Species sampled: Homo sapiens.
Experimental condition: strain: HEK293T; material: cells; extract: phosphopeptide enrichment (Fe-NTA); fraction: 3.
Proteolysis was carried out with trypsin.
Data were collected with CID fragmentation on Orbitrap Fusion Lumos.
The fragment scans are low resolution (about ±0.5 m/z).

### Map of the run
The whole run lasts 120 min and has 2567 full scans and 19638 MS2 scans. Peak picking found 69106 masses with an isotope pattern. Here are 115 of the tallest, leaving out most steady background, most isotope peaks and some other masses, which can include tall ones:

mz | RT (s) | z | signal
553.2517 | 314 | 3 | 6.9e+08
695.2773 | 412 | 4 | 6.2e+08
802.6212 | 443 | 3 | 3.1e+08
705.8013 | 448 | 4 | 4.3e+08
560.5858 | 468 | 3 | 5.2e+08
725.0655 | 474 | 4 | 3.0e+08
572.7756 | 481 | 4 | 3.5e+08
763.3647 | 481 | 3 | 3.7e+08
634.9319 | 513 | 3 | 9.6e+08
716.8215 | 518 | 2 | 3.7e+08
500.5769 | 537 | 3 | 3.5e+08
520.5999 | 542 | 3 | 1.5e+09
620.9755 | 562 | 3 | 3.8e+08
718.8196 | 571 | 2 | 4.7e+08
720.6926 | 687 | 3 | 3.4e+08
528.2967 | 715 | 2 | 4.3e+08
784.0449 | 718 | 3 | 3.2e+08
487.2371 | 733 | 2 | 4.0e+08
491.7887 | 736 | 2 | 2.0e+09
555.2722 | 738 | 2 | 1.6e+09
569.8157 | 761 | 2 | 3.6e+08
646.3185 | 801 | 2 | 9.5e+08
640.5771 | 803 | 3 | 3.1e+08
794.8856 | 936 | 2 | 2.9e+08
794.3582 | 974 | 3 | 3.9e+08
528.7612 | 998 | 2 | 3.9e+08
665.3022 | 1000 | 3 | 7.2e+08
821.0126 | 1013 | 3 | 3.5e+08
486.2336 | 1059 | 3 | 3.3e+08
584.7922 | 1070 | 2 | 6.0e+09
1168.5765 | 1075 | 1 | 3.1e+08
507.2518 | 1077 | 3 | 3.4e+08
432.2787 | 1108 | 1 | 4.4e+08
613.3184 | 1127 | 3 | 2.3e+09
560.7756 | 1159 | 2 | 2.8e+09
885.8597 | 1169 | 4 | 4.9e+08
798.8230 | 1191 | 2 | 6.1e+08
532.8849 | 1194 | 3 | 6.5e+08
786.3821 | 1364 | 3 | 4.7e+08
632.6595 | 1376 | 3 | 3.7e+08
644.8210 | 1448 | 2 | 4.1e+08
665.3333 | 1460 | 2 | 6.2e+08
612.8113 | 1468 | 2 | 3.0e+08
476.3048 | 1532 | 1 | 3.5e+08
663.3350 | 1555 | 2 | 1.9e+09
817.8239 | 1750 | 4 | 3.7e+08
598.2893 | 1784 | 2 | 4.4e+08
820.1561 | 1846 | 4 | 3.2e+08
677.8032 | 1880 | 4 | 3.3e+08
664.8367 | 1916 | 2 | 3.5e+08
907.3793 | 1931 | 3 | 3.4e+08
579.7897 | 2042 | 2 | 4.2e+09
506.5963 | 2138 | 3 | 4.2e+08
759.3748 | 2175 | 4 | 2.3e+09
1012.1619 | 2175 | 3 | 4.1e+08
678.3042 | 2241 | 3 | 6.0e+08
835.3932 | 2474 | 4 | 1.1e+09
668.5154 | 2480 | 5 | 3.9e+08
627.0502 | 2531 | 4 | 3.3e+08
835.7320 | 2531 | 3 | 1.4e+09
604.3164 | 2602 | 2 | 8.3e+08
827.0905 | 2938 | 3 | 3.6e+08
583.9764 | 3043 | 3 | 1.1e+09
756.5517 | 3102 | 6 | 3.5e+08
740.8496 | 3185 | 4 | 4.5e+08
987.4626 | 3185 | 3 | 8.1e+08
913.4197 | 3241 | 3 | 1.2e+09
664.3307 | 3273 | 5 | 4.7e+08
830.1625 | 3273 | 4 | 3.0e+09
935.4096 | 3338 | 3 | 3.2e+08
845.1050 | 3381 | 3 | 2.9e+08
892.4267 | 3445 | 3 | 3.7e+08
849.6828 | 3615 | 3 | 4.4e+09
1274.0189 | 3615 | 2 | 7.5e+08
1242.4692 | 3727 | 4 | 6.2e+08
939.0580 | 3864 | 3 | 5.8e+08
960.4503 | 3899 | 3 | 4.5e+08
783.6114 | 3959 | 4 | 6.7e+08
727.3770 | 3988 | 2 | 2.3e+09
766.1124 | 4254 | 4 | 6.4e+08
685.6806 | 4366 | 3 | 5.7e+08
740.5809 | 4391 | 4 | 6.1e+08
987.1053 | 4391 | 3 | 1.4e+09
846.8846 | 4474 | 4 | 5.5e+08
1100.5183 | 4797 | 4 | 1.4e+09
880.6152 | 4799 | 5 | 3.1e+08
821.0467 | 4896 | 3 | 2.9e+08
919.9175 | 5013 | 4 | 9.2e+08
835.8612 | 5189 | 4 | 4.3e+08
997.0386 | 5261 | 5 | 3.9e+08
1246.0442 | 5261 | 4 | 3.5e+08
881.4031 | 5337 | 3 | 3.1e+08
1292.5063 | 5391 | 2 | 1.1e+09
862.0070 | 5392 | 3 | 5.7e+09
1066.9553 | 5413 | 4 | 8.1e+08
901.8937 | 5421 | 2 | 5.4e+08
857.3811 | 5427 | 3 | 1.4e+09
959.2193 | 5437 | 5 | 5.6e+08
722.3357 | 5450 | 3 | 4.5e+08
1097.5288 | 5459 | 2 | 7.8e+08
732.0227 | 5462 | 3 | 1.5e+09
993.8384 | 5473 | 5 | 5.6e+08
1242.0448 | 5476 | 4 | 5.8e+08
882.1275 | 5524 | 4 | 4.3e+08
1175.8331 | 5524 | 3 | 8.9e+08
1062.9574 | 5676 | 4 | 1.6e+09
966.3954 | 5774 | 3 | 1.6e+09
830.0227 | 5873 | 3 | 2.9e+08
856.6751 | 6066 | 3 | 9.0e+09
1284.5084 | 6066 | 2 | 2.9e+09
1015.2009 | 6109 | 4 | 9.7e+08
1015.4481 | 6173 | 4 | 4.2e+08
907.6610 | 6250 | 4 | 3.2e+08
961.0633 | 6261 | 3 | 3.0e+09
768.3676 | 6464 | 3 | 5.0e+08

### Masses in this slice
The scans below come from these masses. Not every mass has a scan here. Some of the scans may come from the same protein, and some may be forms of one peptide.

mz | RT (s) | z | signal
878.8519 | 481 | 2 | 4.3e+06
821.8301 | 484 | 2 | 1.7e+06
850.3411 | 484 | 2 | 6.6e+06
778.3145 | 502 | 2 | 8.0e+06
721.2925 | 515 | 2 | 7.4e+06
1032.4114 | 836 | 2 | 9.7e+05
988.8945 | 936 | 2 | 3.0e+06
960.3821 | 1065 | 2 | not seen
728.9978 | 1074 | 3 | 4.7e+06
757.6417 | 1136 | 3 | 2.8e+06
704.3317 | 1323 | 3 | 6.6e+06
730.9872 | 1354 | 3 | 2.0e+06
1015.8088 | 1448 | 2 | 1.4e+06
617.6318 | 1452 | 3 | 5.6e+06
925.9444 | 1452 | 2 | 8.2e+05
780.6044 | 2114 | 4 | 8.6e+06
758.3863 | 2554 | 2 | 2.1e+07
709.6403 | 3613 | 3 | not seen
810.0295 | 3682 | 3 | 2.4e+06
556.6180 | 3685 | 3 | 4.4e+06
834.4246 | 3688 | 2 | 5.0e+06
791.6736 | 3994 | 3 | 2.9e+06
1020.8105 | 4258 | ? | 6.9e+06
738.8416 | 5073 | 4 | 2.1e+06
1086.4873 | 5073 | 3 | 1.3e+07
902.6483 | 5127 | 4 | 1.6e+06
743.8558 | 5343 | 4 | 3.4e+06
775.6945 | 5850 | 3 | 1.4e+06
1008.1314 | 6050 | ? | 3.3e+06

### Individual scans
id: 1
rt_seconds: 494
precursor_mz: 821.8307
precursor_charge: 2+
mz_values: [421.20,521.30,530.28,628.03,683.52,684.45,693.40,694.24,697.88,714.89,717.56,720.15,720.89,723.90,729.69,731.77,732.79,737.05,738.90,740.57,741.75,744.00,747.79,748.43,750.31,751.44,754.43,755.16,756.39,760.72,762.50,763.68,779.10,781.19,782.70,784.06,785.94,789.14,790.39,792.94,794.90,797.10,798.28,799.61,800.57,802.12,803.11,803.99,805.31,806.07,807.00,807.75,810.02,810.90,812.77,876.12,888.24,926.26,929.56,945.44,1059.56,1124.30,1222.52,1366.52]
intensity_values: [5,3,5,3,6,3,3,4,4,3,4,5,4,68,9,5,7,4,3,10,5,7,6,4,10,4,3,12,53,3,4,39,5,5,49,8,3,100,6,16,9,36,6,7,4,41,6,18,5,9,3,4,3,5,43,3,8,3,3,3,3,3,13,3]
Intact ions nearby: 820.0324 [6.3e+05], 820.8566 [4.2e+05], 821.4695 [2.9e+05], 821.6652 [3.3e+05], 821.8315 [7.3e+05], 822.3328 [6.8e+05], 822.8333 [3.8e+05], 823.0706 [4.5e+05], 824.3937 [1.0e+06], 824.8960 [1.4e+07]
Fragment matches:
m/z 812.77: precursor-H2O++
m/z 1222.52: b_10+
m/z 755.16: y_10+
m/z 888.24: b_6+
m/z 790.39: b_6-H3PO4+
m/z 421.20: y_6+
m/z 530.28: b_4-H3PO4+
m/z 1124.30: b_10-H3PO4+
m/z 945.44: b_7+
m/z 1366.52: b_12+
m/z 628.03: b_4+
Top candidate: [TMT6plex]-SSGS[Phospho]PYGGGYGSGGGS
Estimated probability: 0.60
Other possibilities: [TMT6plex]-SS[Phospho]GSPYGGGYGSGGGS 0.05; something else 0.35
These differ only in where the modification sits.
From: Heterogeneous nuclear ribonucleoprotein A3 (HNRNPA3, P51991), if the peptide is right

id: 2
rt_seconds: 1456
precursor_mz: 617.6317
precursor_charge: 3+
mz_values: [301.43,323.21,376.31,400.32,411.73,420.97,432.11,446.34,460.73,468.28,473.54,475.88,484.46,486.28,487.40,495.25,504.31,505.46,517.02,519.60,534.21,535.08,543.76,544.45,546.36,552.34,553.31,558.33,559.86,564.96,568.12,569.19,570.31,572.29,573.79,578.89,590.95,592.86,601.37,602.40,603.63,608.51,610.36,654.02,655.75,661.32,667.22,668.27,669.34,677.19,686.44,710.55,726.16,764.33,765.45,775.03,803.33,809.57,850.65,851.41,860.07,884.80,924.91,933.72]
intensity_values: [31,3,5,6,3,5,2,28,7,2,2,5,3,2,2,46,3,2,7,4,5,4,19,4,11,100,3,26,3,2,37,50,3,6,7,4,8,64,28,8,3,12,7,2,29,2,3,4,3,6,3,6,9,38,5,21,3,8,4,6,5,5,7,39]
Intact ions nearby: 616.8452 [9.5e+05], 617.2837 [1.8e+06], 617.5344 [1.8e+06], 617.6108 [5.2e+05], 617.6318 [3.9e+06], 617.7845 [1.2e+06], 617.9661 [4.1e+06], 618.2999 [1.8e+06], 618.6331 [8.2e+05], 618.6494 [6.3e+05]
Fragment matches:
m/z 592.86: y_11++ or b_9++
m/z 569.19: b_5-H3PO4+
m/z 764.33: b_6+ or y_8+
m/z 301.43: b_1+
m/z 655.75: y_13-H3PO4++
m/z 775.03: b_13++
m/z 543.76: b_9-H3PO4++ or y_11-H3PO4++
m/z 726.16: b_13-H3PO4++ or b_12++
m/z 610.36: y_6+
m/z 572.29: b_10-H3PO4++
m/z 400.32: y_4+
m/z 411.73: b_7-H3PO4++
m/z 570.31: b_5-H3PO4+ M+1
Top candidate: [TMT6plex]-AAAGS[Phospho]PRS[Phospho]PGPLPGAR
Estimated probability: 0.99
From: Insulin gene enhancer protein ISL-2 (ISL2, Q96A47)

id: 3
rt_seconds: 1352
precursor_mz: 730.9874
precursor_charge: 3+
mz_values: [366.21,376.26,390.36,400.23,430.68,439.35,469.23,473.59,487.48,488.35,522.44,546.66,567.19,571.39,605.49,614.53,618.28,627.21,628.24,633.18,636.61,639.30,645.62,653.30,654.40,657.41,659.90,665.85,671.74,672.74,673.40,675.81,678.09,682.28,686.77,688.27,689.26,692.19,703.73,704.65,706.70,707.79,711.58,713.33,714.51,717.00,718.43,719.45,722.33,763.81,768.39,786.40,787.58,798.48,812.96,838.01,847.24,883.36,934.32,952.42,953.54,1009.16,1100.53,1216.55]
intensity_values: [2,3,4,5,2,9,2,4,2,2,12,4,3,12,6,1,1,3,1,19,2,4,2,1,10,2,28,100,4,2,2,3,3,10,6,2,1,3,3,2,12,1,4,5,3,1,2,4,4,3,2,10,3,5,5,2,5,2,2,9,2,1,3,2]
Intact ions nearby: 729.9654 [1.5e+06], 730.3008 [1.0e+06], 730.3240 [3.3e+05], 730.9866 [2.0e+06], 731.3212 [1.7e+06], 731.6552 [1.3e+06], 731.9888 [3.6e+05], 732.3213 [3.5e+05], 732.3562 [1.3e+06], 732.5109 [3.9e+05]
Fragment matches:
m/z 571.39: y_9++
m/z 706.70: b_11++
m/z 522.44: y_9-H3PO4++ or y_8++
m/z 682.28: y_6-H3PO4+
m/z 786.40: b_6+
m/z 654.40: y_11-H3PO4++
m/z 439.35: y_7++
m/z 952.42: b_8-H3PO4+
m/z 812.96: b_13++
m/z 847.24: b_14-H3PO4++
m/z 567.19: y_4+
m/z 763.81: b_13-H3PO4++
m/z 787.58: b_6+ M+1
m/z 953.54: b_8-H3PO4+ M+1
m/z 1216.55: b_10-H3PO4+
m/z 657.41: b_11-H3PO4++
Top candidate: [TMT6plex]-STPLASPS[Phospho]PS[Phospho]PGRS[Phospho]PQR
Estimated probability: 0.90
From: Protein ELYS (AHCTF1, Q8WYP5)

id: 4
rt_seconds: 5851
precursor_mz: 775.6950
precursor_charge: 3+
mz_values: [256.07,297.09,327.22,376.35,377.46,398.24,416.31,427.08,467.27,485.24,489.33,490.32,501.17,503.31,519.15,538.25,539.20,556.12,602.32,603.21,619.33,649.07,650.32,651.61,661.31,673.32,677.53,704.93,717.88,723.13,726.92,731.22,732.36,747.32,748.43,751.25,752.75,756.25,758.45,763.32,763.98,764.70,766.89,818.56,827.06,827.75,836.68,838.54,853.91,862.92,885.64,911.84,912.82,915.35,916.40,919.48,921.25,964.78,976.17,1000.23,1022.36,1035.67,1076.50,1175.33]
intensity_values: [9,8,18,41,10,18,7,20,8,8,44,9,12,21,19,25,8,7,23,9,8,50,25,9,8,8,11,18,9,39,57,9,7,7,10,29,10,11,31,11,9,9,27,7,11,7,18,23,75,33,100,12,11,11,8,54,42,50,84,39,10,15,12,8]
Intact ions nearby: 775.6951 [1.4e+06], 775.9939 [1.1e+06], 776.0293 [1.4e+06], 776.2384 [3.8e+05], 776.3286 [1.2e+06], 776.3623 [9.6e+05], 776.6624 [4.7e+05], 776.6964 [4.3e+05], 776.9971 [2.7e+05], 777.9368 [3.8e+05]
Fragment matches:
m/z 885.64: y_14++
m/z 964.78: y_16++
m/z 921.25: y_15++
m/z 1000.23: y_17++
m/z 862.92: b_17-H3PO4++
m/z 650.32: y_5+
m/z 538.25: b_7-H2O+
m/z 838.54: b_16++
m/z 503.31: y_4+
m/z 327.22: b_4+
m/z 398.24: b_5+
m/z 836.68: y_14-H3PO4++ or y_13++
m/z 1035.67: y_18++
m/z 911.84: b_17++ or y_15-H2O++
m/z 763.32: y_6+ or b_9-H2O+
m/z 1022.36: b_11+ or y_19-H3PO4++
m/z 256.07: b_3+
m/z 485.24: b_6+
m/z 539.20: b_7-H2O+ M+1
m/z 467.27: b_6-H2O+
m/z 556.12: b_7+
m/z 827.75: y_13-H2O++
m/z 416.31: y_3+
Top candidate: [Acetyl]-AAAAASAPQQLS[Phospho]DEELFSQLR
Estimated probability: 0.99
From: Inner nuclear membrane protein Man1 (LEMD3, Q9Y2U8)

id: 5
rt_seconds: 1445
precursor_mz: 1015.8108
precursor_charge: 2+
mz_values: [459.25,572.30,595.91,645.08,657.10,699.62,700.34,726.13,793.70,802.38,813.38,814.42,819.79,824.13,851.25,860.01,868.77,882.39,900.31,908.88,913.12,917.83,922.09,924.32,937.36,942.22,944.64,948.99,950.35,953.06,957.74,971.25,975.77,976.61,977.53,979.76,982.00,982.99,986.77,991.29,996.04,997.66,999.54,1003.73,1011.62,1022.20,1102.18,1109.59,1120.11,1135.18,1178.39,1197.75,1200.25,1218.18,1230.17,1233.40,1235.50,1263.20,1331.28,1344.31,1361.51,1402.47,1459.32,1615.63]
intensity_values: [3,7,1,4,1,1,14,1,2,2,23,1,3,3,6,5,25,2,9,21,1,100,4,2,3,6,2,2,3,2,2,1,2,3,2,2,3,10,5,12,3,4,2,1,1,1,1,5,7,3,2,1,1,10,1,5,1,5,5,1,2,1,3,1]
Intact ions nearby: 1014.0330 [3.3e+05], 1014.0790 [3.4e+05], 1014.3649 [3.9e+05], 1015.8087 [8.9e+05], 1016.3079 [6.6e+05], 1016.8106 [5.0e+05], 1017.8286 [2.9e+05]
Fragment matches:
m/z 813.38: b_5+
m/z 700.34: b_4+
m/z 1218.18: y_9+
m/z 572.30: b_3+
m/z 1120.11: y_9-H3PO4+
m/z 1233.40: y_10-H3PO4+
m/z 1109.59: b_7+
m/z 1331.28: y_10+
m/z 922.09: y_7+
m/z 459.25: b_2+
m/z 824.13: y_7-H3PO4+
m/z 1459.32: y_11+
m/z 882.39: b_6-H3PO4+
m/z 1235.50: b_9-H3PO4+
m/z 814.42: b_5+ M+1
m/z 657.10: y_6-H3PO4+
m/z 1402.47: b_10-H3PO4+
m/z 1011.62: b_7-H3PO4+
Top candidate: [TMT6plex]-NDLQLS[Phospho]ES[Phospho]GS[Phospho]DS[Phospho]DD
Estimated probability: 0.99
From: ELL-associated factor 1 (EAF1, Q96JC9) (or a close relative)

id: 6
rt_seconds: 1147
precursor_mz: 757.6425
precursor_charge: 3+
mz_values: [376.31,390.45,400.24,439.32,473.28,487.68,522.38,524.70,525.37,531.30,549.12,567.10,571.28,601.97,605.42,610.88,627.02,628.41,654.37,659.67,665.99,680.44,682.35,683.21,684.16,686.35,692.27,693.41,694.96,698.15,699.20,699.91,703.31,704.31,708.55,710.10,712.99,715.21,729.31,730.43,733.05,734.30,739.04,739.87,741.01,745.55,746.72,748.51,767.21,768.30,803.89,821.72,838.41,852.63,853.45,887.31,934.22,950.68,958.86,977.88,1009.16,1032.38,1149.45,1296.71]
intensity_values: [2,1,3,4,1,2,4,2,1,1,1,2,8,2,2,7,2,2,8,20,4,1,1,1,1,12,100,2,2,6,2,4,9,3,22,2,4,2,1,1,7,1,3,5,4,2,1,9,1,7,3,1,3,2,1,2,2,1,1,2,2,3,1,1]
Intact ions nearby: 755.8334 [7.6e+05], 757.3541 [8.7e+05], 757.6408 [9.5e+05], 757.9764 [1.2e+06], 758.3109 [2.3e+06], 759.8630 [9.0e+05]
Compared with scan 3, the neutral mass is about 79.97 Da heavier. Shared peaks include that scan's y_4+, y_7++ and y_9++.
Fragment matches:
m/z 703.31: y_11++
m/z 654.37: y_11-H3PO4++
m/z 571.28: y_9++
m/z 768.30: b_6-H3PO4+
m/z 439.32: y_7++
m/z 522.38: y_9-H3PO4++
m/z 1032.38: b_8-H3PO4+
m/z 803.89: b_13-H3PO4++
m/z 838.41: a_6+
m/z 887.31: b_14-H3PO4++
m/z 605.42: b_9-H2O++
m/z 567.10: y_4+
Top candidate: [TMT6plex]-STPLAS[Phospho]PS[Phospho]PS[Phospho]PGRS[Phospho]PQR
Estimated probability: 0.70
Other possibilities: [TMT6plex]-ST[Phospho]PLASPS[Phospho]PS[Phospho]PGRS[Phospho]PQR 0.20
These differ only in where the modification sits.
From: Protein ELYS (AHCTF1, Q8WYP5)

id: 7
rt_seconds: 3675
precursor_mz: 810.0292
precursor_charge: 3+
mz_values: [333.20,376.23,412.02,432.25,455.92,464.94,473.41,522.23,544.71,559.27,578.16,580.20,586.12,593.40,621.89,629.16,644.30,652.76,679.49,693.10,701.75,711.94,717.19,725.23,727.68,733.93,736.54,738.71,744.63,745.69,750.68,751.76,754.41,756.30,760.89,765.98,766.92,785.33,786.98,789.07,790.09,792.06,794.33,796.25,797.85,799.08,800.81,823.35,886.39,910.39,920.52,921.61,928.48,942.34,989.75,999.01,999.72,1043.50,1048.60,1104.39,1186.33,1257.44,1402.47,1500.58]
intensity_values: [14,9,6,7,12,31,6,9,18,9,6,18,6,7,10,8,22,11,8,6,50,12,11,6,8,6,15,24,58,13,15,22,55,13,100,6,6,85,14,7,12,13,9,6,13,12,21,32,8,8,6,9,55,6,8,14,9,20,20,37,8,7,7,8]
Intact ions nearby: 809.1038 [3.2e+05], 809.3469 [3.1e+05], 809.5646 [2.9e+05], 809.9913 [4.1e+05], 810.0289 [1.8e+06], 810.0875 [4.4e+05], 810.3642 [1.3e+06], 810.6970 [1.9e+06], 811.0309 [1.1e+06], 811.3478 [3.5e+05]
Fragment matches:
m/z 928.48: y_10+
m/z 754.41: y_16++ or b_4+
m/z 701.75: b_11-H3PO4++
m/z 823.35: b_5-H3PO4+
m/z 464.94: y_10++
m/z 644.30: b_10-H3PO4++
m/z 1043.50: y_11+
m/z 1048.60: b_18++
m/z 750.68: b_11++ or b_12-H3PO4++
m/z 999.01: b_17++
m/z 333.20: y_3+
m/z 455.92: y_10-H2O++
m/z 717.19: y_7+
m/z 621.89: y_13++
m/z 522.23: y_11++
m/z 559.27: b_3-H3PO4+
m/z 999.72: b_18-H3PO4++
m/z 886.39: y_18++
m/z 1500.58: b_11+
m/z 1186.33: b_8+
m/z 789.07: y_17-H3PO4++
m/z 1257.44: b_9+
m/z 1402.47: b_11-H3PO4+
m/z 432.25: y_4+
m/z 942.34: b_16++
m/z 920.52: b_6-H3PO4+
m/z 586.12: y_12++
Top candidate: [TMT6plex]-EMS[Phospho]PS[Phospho]PPAAQDPGGTALVSAR
Estimated probability: 0.99
From: Centrosomal protein of 170 kDa protein B (CEP170B, Q9Y4F5)

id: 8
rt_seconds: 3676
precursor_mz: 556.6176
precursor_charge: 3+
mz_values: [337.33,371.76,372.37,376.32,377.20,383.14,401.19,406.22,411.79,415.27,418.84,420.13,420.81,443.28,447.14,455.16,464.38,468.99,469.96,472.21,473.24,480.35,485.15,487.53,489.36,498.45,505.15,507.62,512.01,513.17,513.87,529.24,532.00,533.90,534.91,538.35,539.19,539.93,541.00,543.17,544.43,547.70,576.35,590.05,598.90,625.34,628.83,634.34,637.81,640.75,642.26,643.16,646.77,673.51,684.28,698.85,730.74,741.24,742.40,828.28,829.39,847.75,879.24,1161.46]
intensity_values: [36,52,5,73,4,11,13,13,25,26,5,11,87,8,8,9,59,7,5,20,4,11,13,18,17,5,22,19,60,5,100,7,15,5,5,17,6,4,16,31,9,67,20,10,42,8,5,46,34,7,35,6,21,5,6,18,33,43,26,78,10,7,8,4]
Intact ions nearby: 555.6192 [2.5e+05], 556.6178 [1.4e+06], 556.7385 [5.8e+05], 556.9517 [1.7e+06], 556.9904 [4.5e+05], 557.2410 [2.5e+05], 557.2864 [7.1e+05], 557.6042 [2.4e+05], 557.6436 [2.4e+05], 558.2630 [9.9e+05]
Fragment matches:
m/z 513.87: y_7++
m/z 420.81: y_5++
m/z 828.28: b_9+
m/z 376.32: y_1+
m/z 464.38: y_6++
m/z 634.34: y_10++
m/z 741.24: b_8+
m/z 598.90: y_9++
m/z 337.33: y_4++
m/z 642.26: b_7+
m/z 637.81: b_13-H2O++
m/z 543.17: b_6+
m/z 646.77: b_13++
m/z 472.21: b_5+
m/z 576.35: y_3+
m/z 698.85: y_11++
m/z 489.36: y_2+
m/z 401.19: b_4+
m/z 383.14: b_4-H2O+
m/z 590.05: y_9-H2O++ or b_12++
m/z 625.34: y_10-H2O++
m/z 643.16: b_7+ M+1
m/z 673.51: y_4+
m/z 1161.46: b_12-H2O+
m/z 473.24: b_5+ M+1
m/z 377.20: y_1+ M+1
Top candidate: [Acetyl]-AASEAAVVSS[Phospho]PSLK[TMT6plex]
Estimated probability: 0.99
From: Pseudouridylate synthase TRUB1 (TRUB1, Q8WWH5)

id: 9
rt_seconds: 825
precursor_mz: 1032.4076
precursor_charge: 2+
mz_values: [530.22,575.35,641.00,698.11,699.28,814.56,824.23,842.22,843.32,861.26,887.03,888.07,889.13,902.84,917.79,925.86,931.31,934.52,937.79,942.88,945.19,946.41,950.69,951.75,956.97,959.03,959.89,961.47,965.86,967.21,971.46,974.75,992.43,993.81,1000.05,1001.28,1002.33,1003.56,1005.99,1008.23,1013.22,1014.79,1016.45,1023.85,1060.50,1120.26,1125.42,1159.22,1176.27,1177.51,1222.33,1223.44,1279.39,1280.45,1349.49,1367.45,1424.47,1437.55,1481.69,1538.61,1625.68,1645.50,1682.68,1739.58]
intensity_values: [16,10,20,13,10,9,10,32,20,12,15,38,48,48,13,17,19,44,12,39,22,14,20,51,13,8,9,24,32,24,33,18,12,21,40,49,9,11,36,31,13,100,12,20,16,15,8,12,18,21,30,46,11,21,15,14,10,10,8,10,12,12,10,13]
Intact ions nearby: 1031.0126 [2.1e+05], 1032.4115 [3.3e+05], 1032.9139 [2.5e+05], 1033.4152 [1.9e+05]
Fragment matches:
m/z 888.07: b_6+
m/z 842.22: y_11+
m/z 1222.33: b_10+
m/z 961.47: b_9-H3PO4+
m/z 945.19: b_7+
m/z 641.00: y_8+
m/z 843.32: y_11+ M+1
m/z 1176.27: y_15+
m/z 530.22: b_4-H3PO4+
m/z 698.11: y_9+
m/z 1279.39: b_11+
m/z 824.23: y_11-H2O+
Top candidate: [TMT6plex]-SSGS[Phospho]PYGGGYGSGGGSGGYGS
Estimated probability: 0.70
Other possibilities: [TMT6plex]-SS[Phospho]GSPYGGGYGSGGGSGGYGS 0.10; something else 0.20
These differ only in where the modification sits.
From: Heterogeneous nuclear ribonucleoprotein A3 (HNRNPA3, P51991), if the peptide is right

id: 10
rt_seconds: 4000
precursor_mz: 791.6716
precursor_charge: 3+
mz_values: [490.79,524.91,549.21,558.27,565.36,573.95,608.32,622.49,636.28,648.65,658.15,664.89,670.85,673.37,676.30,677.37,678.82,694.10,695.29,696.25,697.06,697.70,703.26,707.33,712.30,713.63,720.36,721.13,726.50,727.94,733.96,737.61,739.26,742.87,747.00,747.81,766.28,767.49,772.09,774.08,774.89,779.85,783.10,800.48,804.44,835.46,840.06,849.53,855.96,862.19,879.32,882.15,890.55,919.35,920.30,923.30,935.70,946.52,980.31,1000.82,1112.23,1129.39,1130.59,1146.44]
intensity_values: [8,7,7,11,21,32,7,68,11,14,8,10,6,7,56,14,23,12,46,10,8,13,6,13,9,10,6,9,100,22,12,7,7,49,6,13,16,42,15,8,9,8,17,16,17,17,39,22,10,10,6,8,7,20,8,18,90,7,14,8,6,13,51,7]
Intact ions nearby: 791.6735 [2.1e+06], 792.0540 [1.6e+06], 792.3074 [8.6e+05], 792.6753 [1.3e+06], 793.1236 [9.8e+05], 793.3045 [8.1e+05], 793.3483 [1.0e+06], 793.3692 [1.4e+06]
Fragment matches:
m/z 935.70: b_15-H3PO4++
m/z 622.49: b_9-H3PO4++ or b_8++
m/z 676.30: y_6+
m/z 573.95: b_8-H3PO4++
m/z 678.82: b_10-H3PO4++
m/z 727.94: b_10++
m/z 849.53: b_12++
m/z 565.36: y_10++ or b_3-H3PO4+
m/z 919.35: y_8+
m/z 923.30: b_5+
m/z 800.48: b_12-H3PO4++
m/z 677.37: y_6+ M+1
m/z 648.65: y_11++ or y_12-H3PO4++
m/z 980.31: b_6+
m/z 707.33: b_11-H3PO4++
m/z 1129.39: y_10+
m/z 697.70: y_12++
m/z 855.96: y_15++
m/z 862.19: y_7+
m/z 920.30: y_8+ M+1
m/z 1146.44: b_8-H3PO4+
m/z 890.55: y_16-H3PO4++
Top candidate: [TMT6plex]-EHS[Phospho]PYGPS[Phospho]PLGWPSSETR
Estimated probability: 0.95
From: Melanoma inhibitory activity protein 2 (MIA2, Q96PC5)

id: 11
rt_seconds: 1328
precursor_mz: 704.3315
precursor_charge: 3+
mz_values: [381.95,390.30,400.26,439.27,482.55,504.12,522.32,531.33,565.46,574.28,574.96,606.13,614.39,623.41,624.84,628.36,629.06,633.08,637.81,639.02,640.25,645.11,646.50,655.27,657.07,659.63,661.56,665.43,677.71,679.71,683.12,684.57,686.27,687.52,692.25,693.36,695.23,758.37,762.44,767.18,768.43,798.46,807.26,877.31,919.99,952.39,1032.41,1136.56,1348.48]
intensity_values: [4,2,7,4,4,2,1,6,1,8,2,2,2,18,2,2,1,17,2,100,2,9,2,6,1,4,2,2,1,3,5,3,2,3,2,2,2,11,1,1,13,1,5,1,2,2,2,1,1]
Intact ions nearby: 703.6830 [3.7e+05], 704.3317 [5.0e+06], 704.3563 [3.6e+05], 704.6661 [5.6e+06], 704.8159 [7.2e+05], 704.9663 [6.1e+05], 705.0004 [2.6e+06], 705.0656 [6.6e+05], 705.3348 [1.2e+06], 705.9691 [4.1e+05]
Fragment matches:
m/z 623.41: y_11++
m/z 768.43: b_6-H3PO4+
m/z 574.28: b_9++ or y_11-H3PO4++
m/z 531.33: y_9++
m/z 807.26: b_14-H3PO4++
m/z 614.39: y_11-H2O++
m/z 628.36: b_4+
m/z 919.99: b_16-H3PO4++
m/z 1136.56: b_10-H3PO4+
Top candidate: [TMT6plex]-STPLAS[Phospho]PSPSPGRS[Phospho]PQR
Estimated probability: 0.90
Other possibilities: [TMT6plex]-ST[Phospho]PLASPSPSPGRS[Phospho]PQR 0.05
These differ only in where the modification sits.
From: Protein ELYS (AHCTF1, Q8WYP5)

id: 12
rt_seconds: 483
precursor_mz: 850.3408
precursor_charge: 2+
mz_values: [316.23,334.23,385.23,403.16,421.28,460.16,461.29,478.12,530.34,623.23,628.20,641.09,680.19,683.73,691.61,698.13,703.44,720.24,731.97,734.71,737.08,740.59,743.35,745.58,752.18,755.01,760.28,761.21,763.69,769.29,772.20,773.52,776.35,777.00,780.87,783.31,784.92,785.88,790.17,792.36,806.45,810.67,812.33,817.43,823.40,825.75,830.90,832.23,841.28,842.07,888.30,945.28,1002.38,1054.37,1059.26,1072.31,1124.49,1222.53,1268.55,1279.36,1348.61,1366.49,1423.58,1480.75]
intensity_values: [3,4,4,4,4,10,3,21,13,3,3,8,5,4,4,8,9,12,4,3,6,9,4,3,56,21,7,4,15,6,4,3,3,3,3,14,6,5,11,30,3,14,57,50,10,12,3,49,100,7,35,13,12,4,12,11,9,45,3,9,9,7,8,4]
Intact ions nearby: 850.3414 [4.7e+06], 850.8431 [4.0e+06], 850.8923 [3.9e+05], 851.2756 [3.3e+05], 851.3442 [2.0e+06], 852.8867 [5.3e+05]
Fragment matches:
m/z 841.28: precursor-H2O++
m/z 812.33: y_11+
m/z 1222.53: b_10+
m/z 888.30: b_6+
m/z 755.01: y_10+
m/z 478.12: y_7+
m/z 530.34: b_4-H3PO4+
m/z 945.28: b_7+
m/z 1059.26: b_9+
m/z 1002.38: b_8+
m/z 1072.31: y_13+
m/z 790.17: b_6-H3PO4+
m/z 460.16: y_7-H2O+
m/z 1124.49: b_10-H3PO4+
m/z 1348.61: b_12-H2O+
m/z 1279.36: b_11+
m/z 698.13: y_9+
m/z 1423.58: b_13+
m/z 641.09: y_8+
m/z 1366.49: b_12+
m/z 737.08: y_10-H2O+
m/z 680.19: y_9-H2O+
m/z 1480.75: b_14+
m/z 334.23: y_5+
m/z 403.16: y_6-H2O+
m/z 421.28: y_6+
m/z 1054.37: y_13-H2O+
m/z 628.20: b_4+
m/z 1268.55: b_12-H3PO4+
m/z 623.23: y_8-H2O+
Top candidate: [TMT6plex]-SSGS[Phospho]PYGGGYGSGGGSG
Estimated probability: 0.95
From: Heterogeneous nuclear ribonucleoprotein A3 (HNRNPA3, P51991)

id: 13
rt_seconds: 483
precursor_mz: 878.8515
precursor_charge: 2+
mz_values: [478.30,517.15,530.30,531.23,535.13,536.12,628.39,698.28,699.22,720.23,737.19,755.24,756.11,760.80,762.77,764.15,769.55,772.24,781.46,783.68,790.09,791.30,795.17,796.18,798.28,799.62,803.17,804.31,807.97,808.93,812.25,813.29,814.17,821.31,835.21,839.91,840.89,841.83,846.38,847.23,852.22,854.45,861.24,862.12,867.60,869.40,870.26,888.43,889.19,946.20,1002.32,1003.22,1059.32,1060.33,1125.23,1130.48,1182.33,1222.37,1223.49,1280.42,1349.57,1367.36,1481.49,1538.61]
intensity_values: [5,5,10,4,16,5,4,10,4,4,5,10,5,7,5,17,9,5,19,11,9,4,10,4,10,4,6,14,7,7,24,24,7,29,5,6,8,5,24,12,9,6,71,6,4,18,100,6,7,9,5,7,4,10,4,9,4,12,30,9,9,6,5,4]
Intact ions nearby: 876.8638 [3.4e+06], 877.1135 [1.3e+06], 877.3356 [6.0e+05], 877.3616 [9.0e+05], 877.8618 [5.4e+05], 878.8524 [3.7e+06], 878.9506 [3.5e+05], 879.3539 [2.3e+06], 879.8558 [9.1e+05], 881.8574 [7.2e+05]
Against scan 12, this peptide measures about 57.02 Da heavier. The peaks in common include that scan's b_6+, b_8+, b_9+ and b_10+. Shifted by that mass: scan 12's y_7+ to 535.13 (y_8+ here), y_8+ to 698.28 (y_9+ here), y_9+ to 755.24 (y_10+ here), y_10+ to 812.25 (y_11+ here), y_11+ to 869.40 (y_12+ here).
Fragment matches:
m/z 812.25: y_11+
m/z 869.40: y_12+
m/z 535.13: y_8+
m/z 1222.37: b_10+
m/z 530.30: b_4-H3PO4+
m/z 755.24: y_10+
m/z 698.28: y_9+
m/z 888.43: b_6+
m/z 536.12: y_8+ M+1
m/z 737.19: y_10-H2O+
m/z 1002.32: b_8+
m/z 517.15: y_8-H2O+
m/z 756.11: y_10+ M+1
m/z 1059.32: b_9+
m/z 531.23: b_4-H3PO4+ M+1
m/z 699.22: y_9+ M+1
Top candidate: [TMT6plex]-SSGS[Phospho]PYGGGYGSGGGSGG
Estimated probability: 0.70
Other possibilities: [TMT6plex]-SS[Phospho]GSPYGGGYGSGGGSGG 0.10; something else 0.20
These differ only in where the modification sits.
From: Heterogeneous nuclear ribonucleoprotein A3 (HNRNPA3, P51991)

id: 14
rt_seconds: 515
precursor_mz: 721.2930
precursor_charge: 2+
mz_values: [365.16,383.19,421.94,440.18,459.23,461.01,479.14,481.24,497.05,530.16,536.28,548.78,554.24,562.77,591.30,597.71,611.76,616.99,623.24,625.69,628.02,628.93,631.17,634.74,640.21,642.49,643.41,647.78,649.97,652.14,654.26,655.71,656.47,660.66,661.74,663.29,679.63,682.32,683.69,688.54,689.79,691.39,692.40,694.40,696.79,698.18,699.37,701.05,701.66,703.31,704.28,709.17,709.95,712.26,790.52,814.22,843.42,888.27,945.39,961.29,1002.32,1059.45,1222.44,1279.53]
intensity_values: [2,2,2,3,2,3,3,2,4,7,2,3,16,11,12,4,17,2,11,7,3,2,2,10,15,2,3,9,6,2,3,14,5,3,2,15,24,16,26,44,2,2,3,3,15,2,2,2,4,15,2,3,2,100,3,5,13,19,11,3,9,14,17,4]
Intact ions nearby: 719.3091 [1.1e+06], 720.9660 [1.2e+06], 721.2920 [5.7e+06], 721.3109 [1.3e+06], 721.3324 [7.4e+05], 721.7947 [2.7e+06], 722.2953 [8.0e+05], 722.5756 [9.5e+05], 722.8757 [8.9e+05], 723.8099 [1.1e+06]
Against scan 12, this peptide measures about 258.10 Da lighter. The peaks in common include that scan's b_6+, b_7+, b_8+, b_9+, b_10+ and b_11+. Shifted by that mass: that scan's y_8+ to 383.19 (y_4+ here), y_9+ to 440.18 (y_5+ here), y_11+ to 554.24 (y_7+ here), y_13+ to 814.22 (y_9+ here).
Fragment matches:
m/z 712.26: precursor-H2O++
m/z 888.27: b_6+
m/z 1222.44: b_10+
m/z 554.24: y_7+
m/z 1059.45: b_9+
m/z 945.39: b_7+
m/z 1002.32: b_8+
m/z 530.16: b_4-H3PO4+
m/z 814.22: y_9+
m/z 1279.53: b_11+
m/z 440.18: y_5+
m/z 790.52: b_6-H3PO4+
m/z 479.14: y_6-H2O+
m/z 961.29: b_9-H3PO4+
m/z 536.28: y_7-H2O+
m/z 383.19: y_4+
m/z 365.16: y_4-H2O+
Top candidate: [TMT6plex]-SSGS[Phospho]PYGGGYGSG
Estimated probability: 0.75
Other possibilities: [TMT6plex]-S[Phospho]SGSPYGGGYGSG 0.20
These differ only in where the modification sits.
From: Heterogeneous nuclear ribonucleoprotein A3 (HNRNPA3, P51991)

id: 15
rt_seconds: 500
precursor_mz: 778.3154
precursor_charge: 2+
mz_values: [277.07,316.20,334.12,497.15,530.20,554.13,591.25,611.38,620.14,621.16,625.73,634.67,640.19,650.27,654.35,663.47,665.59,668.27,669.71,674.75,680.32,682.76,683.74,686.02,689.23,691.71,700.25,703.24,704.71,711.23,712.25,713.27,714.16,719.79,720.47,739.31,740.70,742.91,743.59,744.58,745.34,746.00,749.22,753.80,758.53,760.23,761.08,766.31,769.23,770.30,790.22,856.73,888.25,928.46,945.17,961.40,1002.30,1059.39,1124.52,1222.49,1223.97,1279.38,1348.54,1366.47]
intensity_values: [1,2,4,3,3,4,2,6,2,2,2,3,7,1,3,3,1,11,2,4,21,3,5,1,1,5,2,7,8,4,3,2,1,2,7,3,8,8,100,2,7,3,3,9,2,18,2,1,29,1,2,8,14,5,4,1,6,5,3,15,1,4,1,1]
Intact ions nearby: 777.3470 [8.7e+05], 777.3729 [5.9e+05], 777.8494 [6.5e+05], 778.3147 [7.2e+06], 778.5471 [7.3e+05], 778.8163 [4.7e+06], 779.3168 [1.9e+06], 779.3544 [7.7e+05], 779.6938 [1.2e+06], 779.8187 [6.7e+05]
Relative to scan 12, this peptide measures about 144.05 Da lighter. The peaks in common include scan 12's b_6+, b_7+, b_8+, b_9+, b_10+ and b_11+. Moved by the same mass: that scan's y_6+ to 277.07 (y_4+ here), y_7+ to 334.12 (y_5+ here), y_8+ to 497.15 (y_6+ here), y_9+ to 554.13 (y_7+ here), y_11+ to 668.27 (y_9+ here).
Fragment matches:
m/z 769.23: precursor-H2O++
m/z 1222.49: b_10+
m/z 888.25: b_6+
m/z 668.27: y_9+
m/z 1002.30: b_8+
m/z 1059.39: b_9+
m/z 928.46: y_11+
m/z 334.12: y_5+
m/z 945.17: b_7+
m/z 554.13: y_7+
m/z 1279.38: b_11+
m/z 530.20: b_4-H3PO4+
m/z 497.15: y_6+
m/z 1124.52: b_10-H3PO4+
m/z 316.20: y_5-H2O+
m/z 277.07: y_4+
m/z 961.40: b_9-H3PO4+
Top candidate: [TMT6plex]-SSGS[Phospho]PYGGGYGSGGG
Estimated probability: 0.85
Other possibilities: [TMT6plex]-SS[Phospho]GSPYGGGYGSGGG 0.10
These differ only in where the modification sits.
From: Heterogeneous nuclear ribonucleoprotein A3 (HNRNPA3, P51991)

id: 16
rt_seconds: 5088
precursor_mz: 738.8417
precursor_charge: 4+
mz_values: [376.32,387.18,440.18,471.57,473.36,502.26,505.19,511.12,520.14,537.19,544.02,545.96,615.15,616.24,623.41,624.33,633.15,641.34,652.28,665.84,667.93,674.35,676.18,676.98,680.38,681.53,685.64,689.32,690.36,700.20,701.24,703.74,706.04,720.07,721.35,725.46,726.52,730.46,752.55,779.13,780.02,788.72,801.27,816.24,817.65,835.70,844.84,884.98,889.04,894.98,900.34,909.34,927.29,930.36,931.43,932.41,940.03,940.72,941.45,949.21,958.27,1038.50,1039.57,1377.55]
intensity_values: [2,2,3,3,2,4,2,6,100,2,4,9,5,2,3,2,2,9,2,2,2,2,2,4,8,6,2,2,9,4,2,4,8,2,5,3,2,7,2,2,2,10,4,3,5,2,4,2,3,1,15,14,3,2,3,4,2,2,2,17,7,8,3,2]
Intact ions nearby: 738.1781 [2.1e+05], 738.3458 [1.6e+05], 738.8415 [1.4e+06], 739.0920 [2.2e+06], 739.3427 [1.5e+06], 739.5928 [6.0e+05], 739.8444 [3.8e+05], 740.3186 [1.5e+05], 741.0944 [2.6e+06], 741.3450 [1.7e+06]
Fragment matches:
m/z 520.14: y_9++
m/z 909.34: b_15-H3PO4++
m/z 788.72: y_14++
m/z 545.96: b_7++
m/z 1038.50: y_9+
m/z 502.26: y_4+
m/z 1039.57: y_9+ M+1
m/z 816.24: b_5+
m/z 752.55: b_12-H3PO4++
m/z 1377.55: b_10+
m/z 941.45: y_8+
m/z 930.36: b_6+
Top candidate: [TMT6plex]-VDENENC[Carbamidomethyl]SSLGS[Phospho]PSEPPQTLDLVR
Estimated probability: 0.70
Other possibilities: [TMT6plex]-VDENENC[Carbamidomethyl]S[Phospho]SLGSPSEPPQTLDLVR 0.10; [TMT6plex]-VDENENC[Carbamidomethyl]SS[Phospho]LGSPSEPPQTLDLVR 0.10; something else 0.10
These differ only in where the modification sits.
From: Regulation of nuclear pre-mRNA domain-containing protein 1A (RPRD1A, Q96P16)

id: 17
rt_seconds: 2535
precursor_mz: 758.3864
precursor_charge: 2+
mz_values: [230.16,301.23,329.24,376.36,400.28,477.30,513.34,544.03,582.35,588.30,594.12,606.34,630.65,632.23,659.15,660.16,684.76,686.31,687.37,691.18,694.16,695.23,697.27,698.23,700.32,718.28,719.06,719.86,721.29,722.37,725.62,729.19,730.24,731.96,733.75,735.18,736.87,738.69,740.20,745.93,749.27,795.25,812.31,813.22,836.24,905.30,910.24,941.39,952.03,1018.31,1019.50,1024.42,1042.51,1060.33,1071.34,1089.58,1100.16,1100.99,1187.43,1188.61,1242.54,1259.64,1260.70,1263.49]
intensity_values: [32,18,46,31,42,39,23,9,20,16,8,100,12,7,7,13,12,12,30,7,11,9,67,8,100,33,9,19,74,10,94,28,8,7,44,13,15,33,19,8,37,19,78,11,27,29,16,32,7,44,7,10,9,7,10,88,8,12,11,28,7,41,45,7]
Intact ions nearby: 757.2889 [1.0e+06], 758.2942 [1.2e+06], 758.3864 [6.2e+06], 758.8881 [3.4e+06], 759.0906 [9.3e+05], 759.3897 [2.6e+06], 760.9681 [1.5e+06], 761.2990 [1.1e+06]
Fragment matches:
m/z 606.34: y_3+
m/z 1089.58: y_8-H3PO4+
m/z 721.29: y_4+
m/z 329.24: b_1+
m/z 400.28: b_2+
m/z 477.30: y_2+
m/z 749.27: precursor-H2O++
m/z 941.39: b_7-H3PO4+
m/z 376.36: y_1+
m/z 905.30: y_6-H3PO4+
m/z 513.34: b_3+
m/z 582.35: b_4-H3PO4+
m/z 795.25: b_5+
m/z 301.23: a_1+
m/z 588.30: y_3-H2O+
m/z 1187.43: y_8+
m/z 722.37: y_4+ M+1
m/z 1042.51: b_8-H3PO4+
m/z 594.12: y_8++
Top candidate: [TMT6plex]-VALS[Phospho]DDETK[TMT6plex]
Estimated probability: 0.99
From: DNA polymerase delta subunit 3 (POLD3, Q15054)

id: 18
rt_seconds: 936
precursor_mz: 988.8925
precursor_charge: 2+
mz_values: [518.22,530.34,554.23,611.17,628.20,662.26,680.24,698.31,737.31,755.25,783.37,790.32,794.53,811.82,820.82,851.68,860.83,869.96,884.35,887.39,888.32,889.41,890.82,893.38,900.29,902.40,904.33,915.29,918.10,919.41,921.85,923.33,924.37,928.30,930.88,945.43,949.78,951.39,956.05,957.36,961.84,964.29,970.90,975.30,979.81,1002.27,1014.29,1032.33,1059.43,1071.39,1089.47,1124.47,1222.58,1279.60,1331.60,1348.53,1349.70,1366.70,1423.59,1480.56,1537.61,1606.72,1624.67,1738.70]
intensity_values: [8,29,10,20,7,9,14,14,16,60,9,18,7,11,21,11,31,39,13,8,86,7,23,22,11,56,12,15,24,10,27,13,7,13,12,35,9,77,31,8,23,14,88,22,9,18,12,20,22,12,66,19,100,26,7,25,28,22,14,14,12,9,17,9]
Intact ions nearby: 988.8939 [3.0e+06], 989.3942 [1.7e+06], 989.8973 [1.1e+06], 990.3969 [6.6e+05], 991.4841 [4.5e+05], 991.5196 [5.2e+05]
Relative to scan 12, the neutral mass is about 277.10 Da heavier. Recurring here: that scan's b_7+, b_8+, b_9+, b_10+, b_11+, b_12+, b_13+ and b_14+. Shifted by that mass: that scan's y_5+ to 611.17 (y_8+ here), y_6+ to 698.31 (y_9+ here), y_7+ to 755.25 (y_10+ here), y_9+ to 975.30 (y_12+ here), y_10+ to 1032.33 (y_13+ here).
Fragment matches:
m/z 1222.58: b_10+
m/z 888.32: b_6+
m/z 1089.47: y_14+
m/z 755.25: y_10+
m/z 945.43: b_7+
m/z 530.34: b_4-H3PO4+
m/z 1349.70: y_16+
m/z 1279.60: b_11+
m/z 1348.53: b_12-H2O+
m/z 1059.43: b_9+
m/z 975.30: y_12+
m/z 1366.70: b_12+
m/z 1032.33: y_13+
m/z 611.17: y_8+
m/z 1124.47: b_10-H3PO4+
m/z 1002.27: b_8+
m/z 790.32: b_6-H3PO4+
m/z 1624.67: b_16+
m/z 737.31: y_10-H2O+
m/z 1480.56: b_14+
m/z 698.31: y_9+
m/z 680.24: y_9-H2O+
m/z 1423.59: b_13+
m/z 1537.61: b_15+
m/z 904.33: b_8-H3PO4+
m/z 1071.39: y_14-H2O+
m/z 900.29: y_11-H2O+
m/z 554.23: y_7+
m/z 1606.72: b_16-H2O+
m/z 1738.70: b_18+
m/z 979.81: precursor-H2O++
m/z 957.36: y_12-H2O+
m/z 1331.60: y_16-H2O+
m/z 889.41: b_6+ M+1
m/z 628.20: b_4+
Top candidate: [TMT6plex]-SSGS[Phospho]PYGGGYGSGGGSGGYG
Estimated probability: 0.80
Other possibilities: [TMT6plex]-SS[Phospho]GSPYGGGYGSGGGSGGYG 0.15
These differ only in where the modification sits.
From: Heterogeneous nuclear ribonucleoprotein A3 (HNRNPA3, P51991)

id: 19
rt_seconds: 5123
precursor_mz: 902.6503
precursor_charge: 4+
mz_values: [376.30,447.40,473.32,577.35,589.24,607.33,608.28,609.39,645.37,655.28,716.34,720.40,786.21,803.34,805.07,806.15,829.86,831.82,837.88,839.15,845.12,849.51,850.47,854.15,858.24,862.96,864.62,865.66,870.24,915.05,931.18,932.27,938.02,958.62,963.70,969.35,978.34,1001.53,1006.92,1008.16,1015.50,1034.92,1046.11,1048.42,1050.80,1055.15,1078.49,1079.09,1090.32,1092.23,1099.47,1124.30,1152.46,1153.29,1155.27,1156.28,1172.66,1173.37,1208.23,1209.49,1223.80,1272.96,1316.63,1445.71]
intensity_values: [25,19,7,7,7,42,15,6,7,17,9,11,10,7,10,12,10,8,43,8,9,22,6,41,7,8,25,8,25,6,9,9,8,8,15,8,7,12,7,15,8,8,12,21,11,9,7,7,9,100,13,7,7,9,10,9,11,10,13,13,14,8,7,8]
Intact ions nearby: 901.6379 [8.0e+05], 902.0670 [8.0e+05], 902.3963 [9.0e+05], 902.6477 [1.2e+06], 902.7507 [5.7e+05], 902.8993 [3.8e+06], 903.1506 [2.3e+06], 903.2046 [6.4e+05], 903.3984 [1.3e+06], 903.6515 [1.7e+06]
Fragment matches:
m/z 607.33: y_3+
m/z 376.30: y_1+
m/z 849.51: y_5+
m/z 447.40: y_2+
m/z 608.28: y_3+ M+1
m/z 1208.23: b_19++
m/z 720.40: y_4+
m/z 1172.66: b_18++
m/z 1155.27: y_17++
m/z 716.34: b_5+
m/z 1034.92: b_16++
m/z 1152.46: b_9+
m/z 645.37: b_4+
m/z 803.34: b_6+
m/z 850.47: y_5+ M+1
Top candidate: [TMT6plex]-EGTQASEGYFS[Phospho]QSQEEEFAQSEELC[Carbamidomethyl]AK[TMT6plex]
Estimated probability: 0.45
Other possibilities: [TMT6plex]-EGTQASEGYFSQS[Phospho]QEEEFAQSEELC[Carbamidomethyl]AK[TMT6plex] 0.35; [TMT6plex]-EGTQASEGYFSQSQEEEFAQS[Phospho]EELC[Carbamidomethyl]AK[TMT6plex] 0.10; [TMT6plex]-EGTQASEGY[Phospho]FSQSQEEEFAQSEELC[Carbamidomethyl]AK[TMT6plex] 0.05
These differ only in where the modification sits.
From: Drebrin (DBN1, Q16643)

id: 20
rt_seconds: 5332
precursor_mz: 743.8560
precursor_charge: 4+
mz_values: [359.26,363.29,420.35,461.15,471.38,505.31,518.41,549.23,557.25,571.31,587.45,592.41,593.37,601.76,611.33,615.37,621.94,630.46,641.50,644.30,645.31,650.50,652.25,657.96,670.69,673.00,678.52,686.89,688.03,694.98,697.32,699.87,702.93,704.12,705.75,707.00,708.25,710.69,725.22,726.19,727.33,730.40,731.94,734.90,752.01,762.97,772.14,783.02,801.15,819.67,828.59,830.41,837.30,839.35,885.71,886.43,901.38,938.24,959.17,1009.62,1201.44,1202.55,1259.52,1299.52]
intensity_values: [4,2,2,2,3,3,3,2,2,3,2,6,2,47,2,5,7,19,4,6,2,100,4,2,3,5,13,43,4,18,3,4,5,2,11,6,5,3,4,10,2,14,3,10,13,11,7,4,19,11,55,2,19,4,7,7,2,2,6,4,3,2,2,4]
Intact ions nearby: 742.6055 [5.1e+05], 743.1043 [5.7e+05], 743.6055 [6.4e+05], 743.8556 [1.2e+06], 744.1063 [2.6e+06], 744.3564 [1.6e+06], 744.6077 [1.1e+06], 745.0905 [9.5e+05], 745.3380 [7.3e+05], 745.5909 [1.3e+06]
Fragment matches:
m/z 650.50: y_11++
m/z 828.59: b_14-H2O++
m/z 686.89: b_11++
m/z 630.46: b_10++
m/z 801.15: y_14++
m/z 837.30: b_14++ or y_16-H3PO4++
m/z 730.40: b_12++
m/z 752.01: y_14-H3PO4++
m/z 644.30: b_4+
m/z 707.00: y_12++
m/z 839.35: y_7+
m/z 359.26: b_1+
m/z 571.31: y_5+
m/z 657.96: y_12-H3PO4++
m/z 830.41: b_6+
m/z 557.25: b_3+
m/z 645.31: b_4+ M+1
m/z 1259.52: b_10+
Top candidate: [TMT6plex]-EPTSVSENEGISTIPS[Phospho]PVTS[Phospho]PVLSR
Estimated probability: 0.75
Other possibilities: [TMT6plex]-EPTSVSENEGISTIPS[Phospho]PVT[Phospho]SPVLSR 0.10; [TMT6plex]-EPTSVSENEGISTIPS[Phospho]PVTSPVLS[Phospho]R 0.10
These differ only in where the modification sits.
From: Phospholipase DDHD1 (DDHD1, Q8NEL9)

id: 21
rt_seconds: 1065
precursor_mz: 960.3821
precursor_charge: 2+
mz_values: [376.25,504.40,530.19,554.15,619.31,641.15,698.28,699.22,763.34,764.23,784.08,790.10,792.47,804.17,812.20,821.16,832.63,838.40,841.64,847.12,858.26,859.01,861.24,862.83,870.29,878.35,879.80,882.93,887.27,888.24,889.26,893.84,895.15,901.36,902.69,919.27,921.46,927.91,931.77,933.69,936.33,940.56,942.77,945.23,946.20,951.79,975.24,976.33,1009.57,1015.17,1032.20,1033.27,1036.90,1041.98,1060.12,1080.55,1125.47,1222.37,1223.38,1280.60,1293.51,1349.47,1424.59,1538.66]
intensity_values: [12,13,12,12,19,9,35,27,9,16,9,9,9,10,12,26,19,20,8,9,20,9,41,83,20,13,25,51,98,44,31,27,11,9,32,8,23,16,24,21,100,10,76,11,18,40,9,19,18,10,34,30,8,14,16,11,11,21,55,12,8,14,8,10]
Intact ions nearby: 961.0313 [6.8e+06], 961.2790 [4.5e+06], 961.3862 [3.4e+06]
Compared with scan 12, the neutral mass is about 220.08 Da heavier. The peaks in common include scan 12's b_7+ and b_10+. Moved by the same mass: that scan's y_5+ to 554.15 (y_7+ here), y_6+ to 641.15 (y_8+ here), y_7+ to 698.28 (y_9+ here), y_8+ to 861.24 (y_10+ here), y_10+ to 975.24 (y_12+ here).
Fragment matches:
m/z 861.24: y_10+
m/z 698.28: y_9+
m/z 1032.20: y_13+
m/z 1222.37: b_10+
m/z 870.29: b_6-H2O+
m/z 554.15: y_7+
m/z 376.25: a_2+
m/z 530.19: b_4-H3PO4+
m/z 945.23: b_7+
m/z 975.24: y_12+
m/z 641.15: y_8+
Top candidate: [TMT6plex]-SSGS[Phospho]PYGGGYGSGGGSGGY
Estimated probability: 0.75
Other possibilities: [TMT6plex]-SS[Phospho]GSPYGGGYGSGGGSGGY 0.10; something else 0.15
These differ only in where the modification sits.
From: Heterogeneous nuclear ribonucleoprotein A3 (HNRNPA3, P51991)

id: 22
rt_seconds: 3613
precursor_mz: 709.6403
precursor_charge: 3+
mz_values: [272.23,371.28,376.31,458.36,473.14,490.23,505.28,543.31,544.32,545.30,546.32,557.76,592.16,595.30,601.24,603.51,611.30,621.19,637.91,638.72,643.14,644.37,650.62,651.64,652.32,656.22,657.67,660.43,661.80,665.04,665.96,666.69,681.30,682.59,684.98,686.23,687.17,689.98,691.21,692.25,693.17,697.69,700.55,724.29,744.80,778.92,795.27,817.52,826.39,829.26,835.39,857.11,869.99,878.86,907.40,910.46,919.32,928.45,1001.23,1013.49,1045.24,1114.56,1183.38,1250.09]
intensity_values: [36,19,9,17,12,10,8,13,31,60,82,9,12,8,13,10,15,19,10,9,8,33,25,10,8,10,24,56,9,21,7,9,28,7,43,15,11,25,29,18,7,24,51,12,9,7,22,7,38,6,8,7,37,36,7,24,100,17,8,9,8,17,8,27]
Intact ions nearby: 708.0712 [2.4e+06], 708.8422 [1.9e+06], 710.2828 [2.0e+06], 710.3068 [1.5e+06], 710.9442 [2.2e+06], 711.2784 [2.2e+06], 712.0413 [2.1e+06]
Fragment matches:
m/z 919.32: b_15-H2O++
m/z 826.39: b_13-H2O++
m/z 869.99: b_14-H2O++
m/z 878.86: b_14++
m/z 272.23: y_2+
m/z 644.37: b_4-H3PO4+
m/z 691.21: y_6-NH3+
m/z 795.27: y_7+
m/z 371.28: y_3+
m/z 621.19: y_5+
m/z 458.36: y_4+
m/z 1114.56: b_8+
m/z 543.31: b_3-H3PO4+
m/z 601.24: b_9++
m/z 592.16: y_11++ or b_9-H2O++
m/z 724.29: b_4-H2O+
m/z 557.76: b_8++
m/z 744.80: b_12-H2O++
m/z 1013.49: y_9+
m/z 666.69: b_10++
m/z 835.39: b_13++
m/z 1001.23: b_7+
m/z 857.11: b_5+
m/z 829.26: a_5+
Top candidate: [TMT6plex]-DES[Phospho]TDSGLSMSSYSVPR
Estimated probability: 0.70
Other possibilities: [TMT6plex]-DEST[Phospho]DSGLSMSSYSVPR 0.20; [TMT6plex]-DESTDS[Phospho]GLSMSSYSVPR 0.10
These differ only in where the modification sits.
From: Transcriptional coactivator YAP1 (YAP1, P46937)

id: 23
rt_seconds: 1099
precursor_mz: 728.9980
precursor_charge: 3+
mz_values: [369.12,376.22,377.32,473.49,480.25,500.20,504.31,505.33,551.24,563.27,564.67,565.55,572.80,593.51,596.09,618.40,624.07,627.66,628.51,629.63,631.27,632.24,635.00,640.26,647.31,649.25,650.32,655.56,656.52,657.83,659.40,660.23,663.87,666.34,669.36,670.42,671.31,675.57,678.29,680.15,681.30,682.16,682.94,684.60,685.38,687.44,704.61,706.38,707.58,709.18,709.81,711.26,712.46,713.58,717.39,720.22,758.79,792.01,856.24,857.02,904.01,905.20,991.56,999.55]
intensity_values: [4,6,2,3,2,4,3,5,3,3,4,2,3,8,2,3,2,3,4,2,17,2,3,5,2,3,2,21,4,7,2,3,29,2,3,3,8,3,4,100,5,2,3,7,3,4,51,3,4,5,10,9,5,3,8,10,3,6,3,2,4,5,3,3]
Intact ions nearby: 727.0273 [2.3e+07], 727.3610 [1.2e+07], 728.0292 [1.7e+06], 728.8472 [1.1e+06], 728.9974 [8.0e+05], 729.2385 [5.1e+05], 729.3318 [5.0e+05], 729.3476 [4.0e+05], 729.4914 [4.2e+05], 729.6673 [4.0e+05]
Fragment matches:
m/z 593.51: b_8++
m/z 376.22: y_1+
m/z 792.01: b_12-H3PO4++
m/z 505.33: y_2+
m/z 618.40: y_3+
m/z 999.55: b_6+
Top candidate: [TMT6plex]-EHQEMDEGS[Phospho]QSLEK[TMT6plex]
Estimated probability: 0.60
Other possibilities: [TMT6plex]-EHQEMDEGSQS[Phospho]LEK[TMT6plex] 0.30
These differ only in where the modification sits.
From: Protein ELYS (AHCTF1, Q8WYP5)

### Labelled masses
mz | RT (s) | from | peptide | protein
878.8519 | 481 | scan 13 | [TMT6plex]-SSGS[Phospho]PYGGGYGSGGGSGG (site uncertain) | HNRNPA3
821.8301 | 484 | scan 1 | [TMT6plex]-SSGS[Phospho]PYGGGYGSGGGS (uncertain) | HNRNPA3, if the peptide is right
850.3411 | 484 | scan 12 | [TMT6plex]-SSGS[Phospho]PYGGGYGSGGGSG | HNRNPA3
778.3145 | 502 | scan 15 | [TMT6plex]-SSGS[Phospho]PYGGGYGSGGG (site uncertain) | HNRNPA3
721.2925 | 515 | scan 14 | [TMT6plex]-SSGS[Phospho]PYGGGYGSG (site uncertain) | HNRNPA3
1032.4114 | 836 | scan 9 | [TMT6plex]-SSGS[Phospho]PYGGGYGSGGGSGGYGS (uncertain) | HNRNPA3, if the peptide is right
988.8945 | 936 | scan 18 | [TMT6plex]-SSGS[Phospho]PYGGGYGSGGGSGGYG (site uncertain) | HNRNPA3
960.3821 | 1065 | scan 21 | [TMT6plex]-SSGS[Phospho]PYGGGYGSGGGSGGY (site uncertain) | HNRNPA3
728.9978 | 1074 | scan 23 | [TMT6plex]-EHQEMDEGS[Phospho]QSLEK[TMT6plex] (site uncertain) | AHCTF1
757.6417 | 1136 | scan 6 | [TMT6plex]-STPLAS[Phospho]PS[Phospho]PS[Phospho]PGRS[Phospho]PQR (site uncertain) | AHCTF1
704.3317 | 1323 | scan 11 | [TMT6plex]-STPLAS[Phospho]PSPSPGRS[Phospho]PQR (site uncertain) | AHCTF1
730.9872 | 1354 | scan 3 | [TMT6plex]-STPLASPS[Phospho]PS[Phospho]PGRS[Phospho]PQR | AHCTF1
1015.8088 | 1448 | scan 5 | [TMT6plex]-NDLQLS[Phospho]ES[Phospho]GS[Phospho]DS[Phospho]DD | EAF1 (or a close relative)
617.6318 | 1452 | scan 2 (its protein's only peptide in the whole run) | [TMT6plex]-AAAGS[Phospho]PRS[Phospho]PGPLPGAR | ISL2 (rests on one peptide)
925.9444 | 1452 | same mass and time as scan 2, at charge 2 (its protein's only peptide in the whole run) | [TMT6plex]-AAAGS[Phospho]PRS[Phospho]PGPLPGAR | ISL2 (rests on one peptide)
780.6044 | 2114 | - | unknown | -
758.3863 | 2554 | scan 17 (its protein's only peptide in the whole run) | [TMT6plex]-VALS[Phospho]DDETK[TMT6plex] | POLD3 (rests on one peptide)
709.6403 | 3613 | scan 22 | [TMT6plex]-DES[Phospho]TDSGLSMSSYSVPR (site uncertain) | YAP1
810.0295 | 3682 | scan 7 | [TMT6plex]-EMS[Phospho]PS[Phospho]PPAAQDPGGTALVSAR | CEP170B
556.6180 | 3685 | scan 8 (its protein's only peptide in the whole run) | [Acetyl]-AASEAAVVSS[Phospho]PSLK[TMT6plex] | TRUB1 (rests on one peptide)
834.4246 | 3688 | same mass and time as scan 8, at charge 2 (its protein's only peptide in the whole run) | [Acetyl]-AASEAAVVSS[Phospho]PSLK[TMT6plex] | TRUB1 (rests on one peptide)
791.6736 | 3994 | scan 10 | [TMT6plex]-EHS[Phospho]PYGPS[Phospho]PLGWPSSETR | MIA2
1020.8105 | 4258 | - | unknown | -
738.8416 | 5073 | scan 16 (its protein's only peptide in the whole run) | [TMT6plex]-VDENENC[Carbamidomethyl]SSLGS[Phospho]PSEPPQTLDLVR (site uncertain) | RPRD1A (rests on one peptide)
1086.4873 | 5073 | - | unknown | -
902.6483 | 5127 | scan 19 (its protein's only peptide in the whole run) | [TMT6plex]-EGTQASEGYFS[Phospho]QSQEEEFAQSEELC[Carbamidomethyl]AK[TMT6plex] (site uncertain) | DBN1 (rests on one peptide)
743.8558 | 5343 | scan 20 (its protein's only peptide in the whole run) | [TMT6plex]-EPTSVSENEGISTIPS[Phospho]PVTS[Phospho]PVLSR (site uncertain) | DDHD1 (rests on one peptide)
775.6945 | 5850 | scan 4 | [Acetyl]-AAAAASAPQQLS[Phospho]DEELFSQLR | LEMD3
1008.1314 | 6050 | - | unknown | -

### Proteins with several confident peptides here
- Scans 3, 6, 11 and 23: 2 peptides of Protein ELYS (AHCTF1, Q8WYP5). These scans cover residues 1209-1225 and 1287-1300 of its 2266 residues.
- Scans 12, 13, 14, 15, 18 and 21: 6 peptides of Heterogeneous nuclear ribonucleoprotein A3 (HNRNPA3, P51991). These scans cover residues 355-374 of its 378 residues. Scans 1 and 9 may belong here too.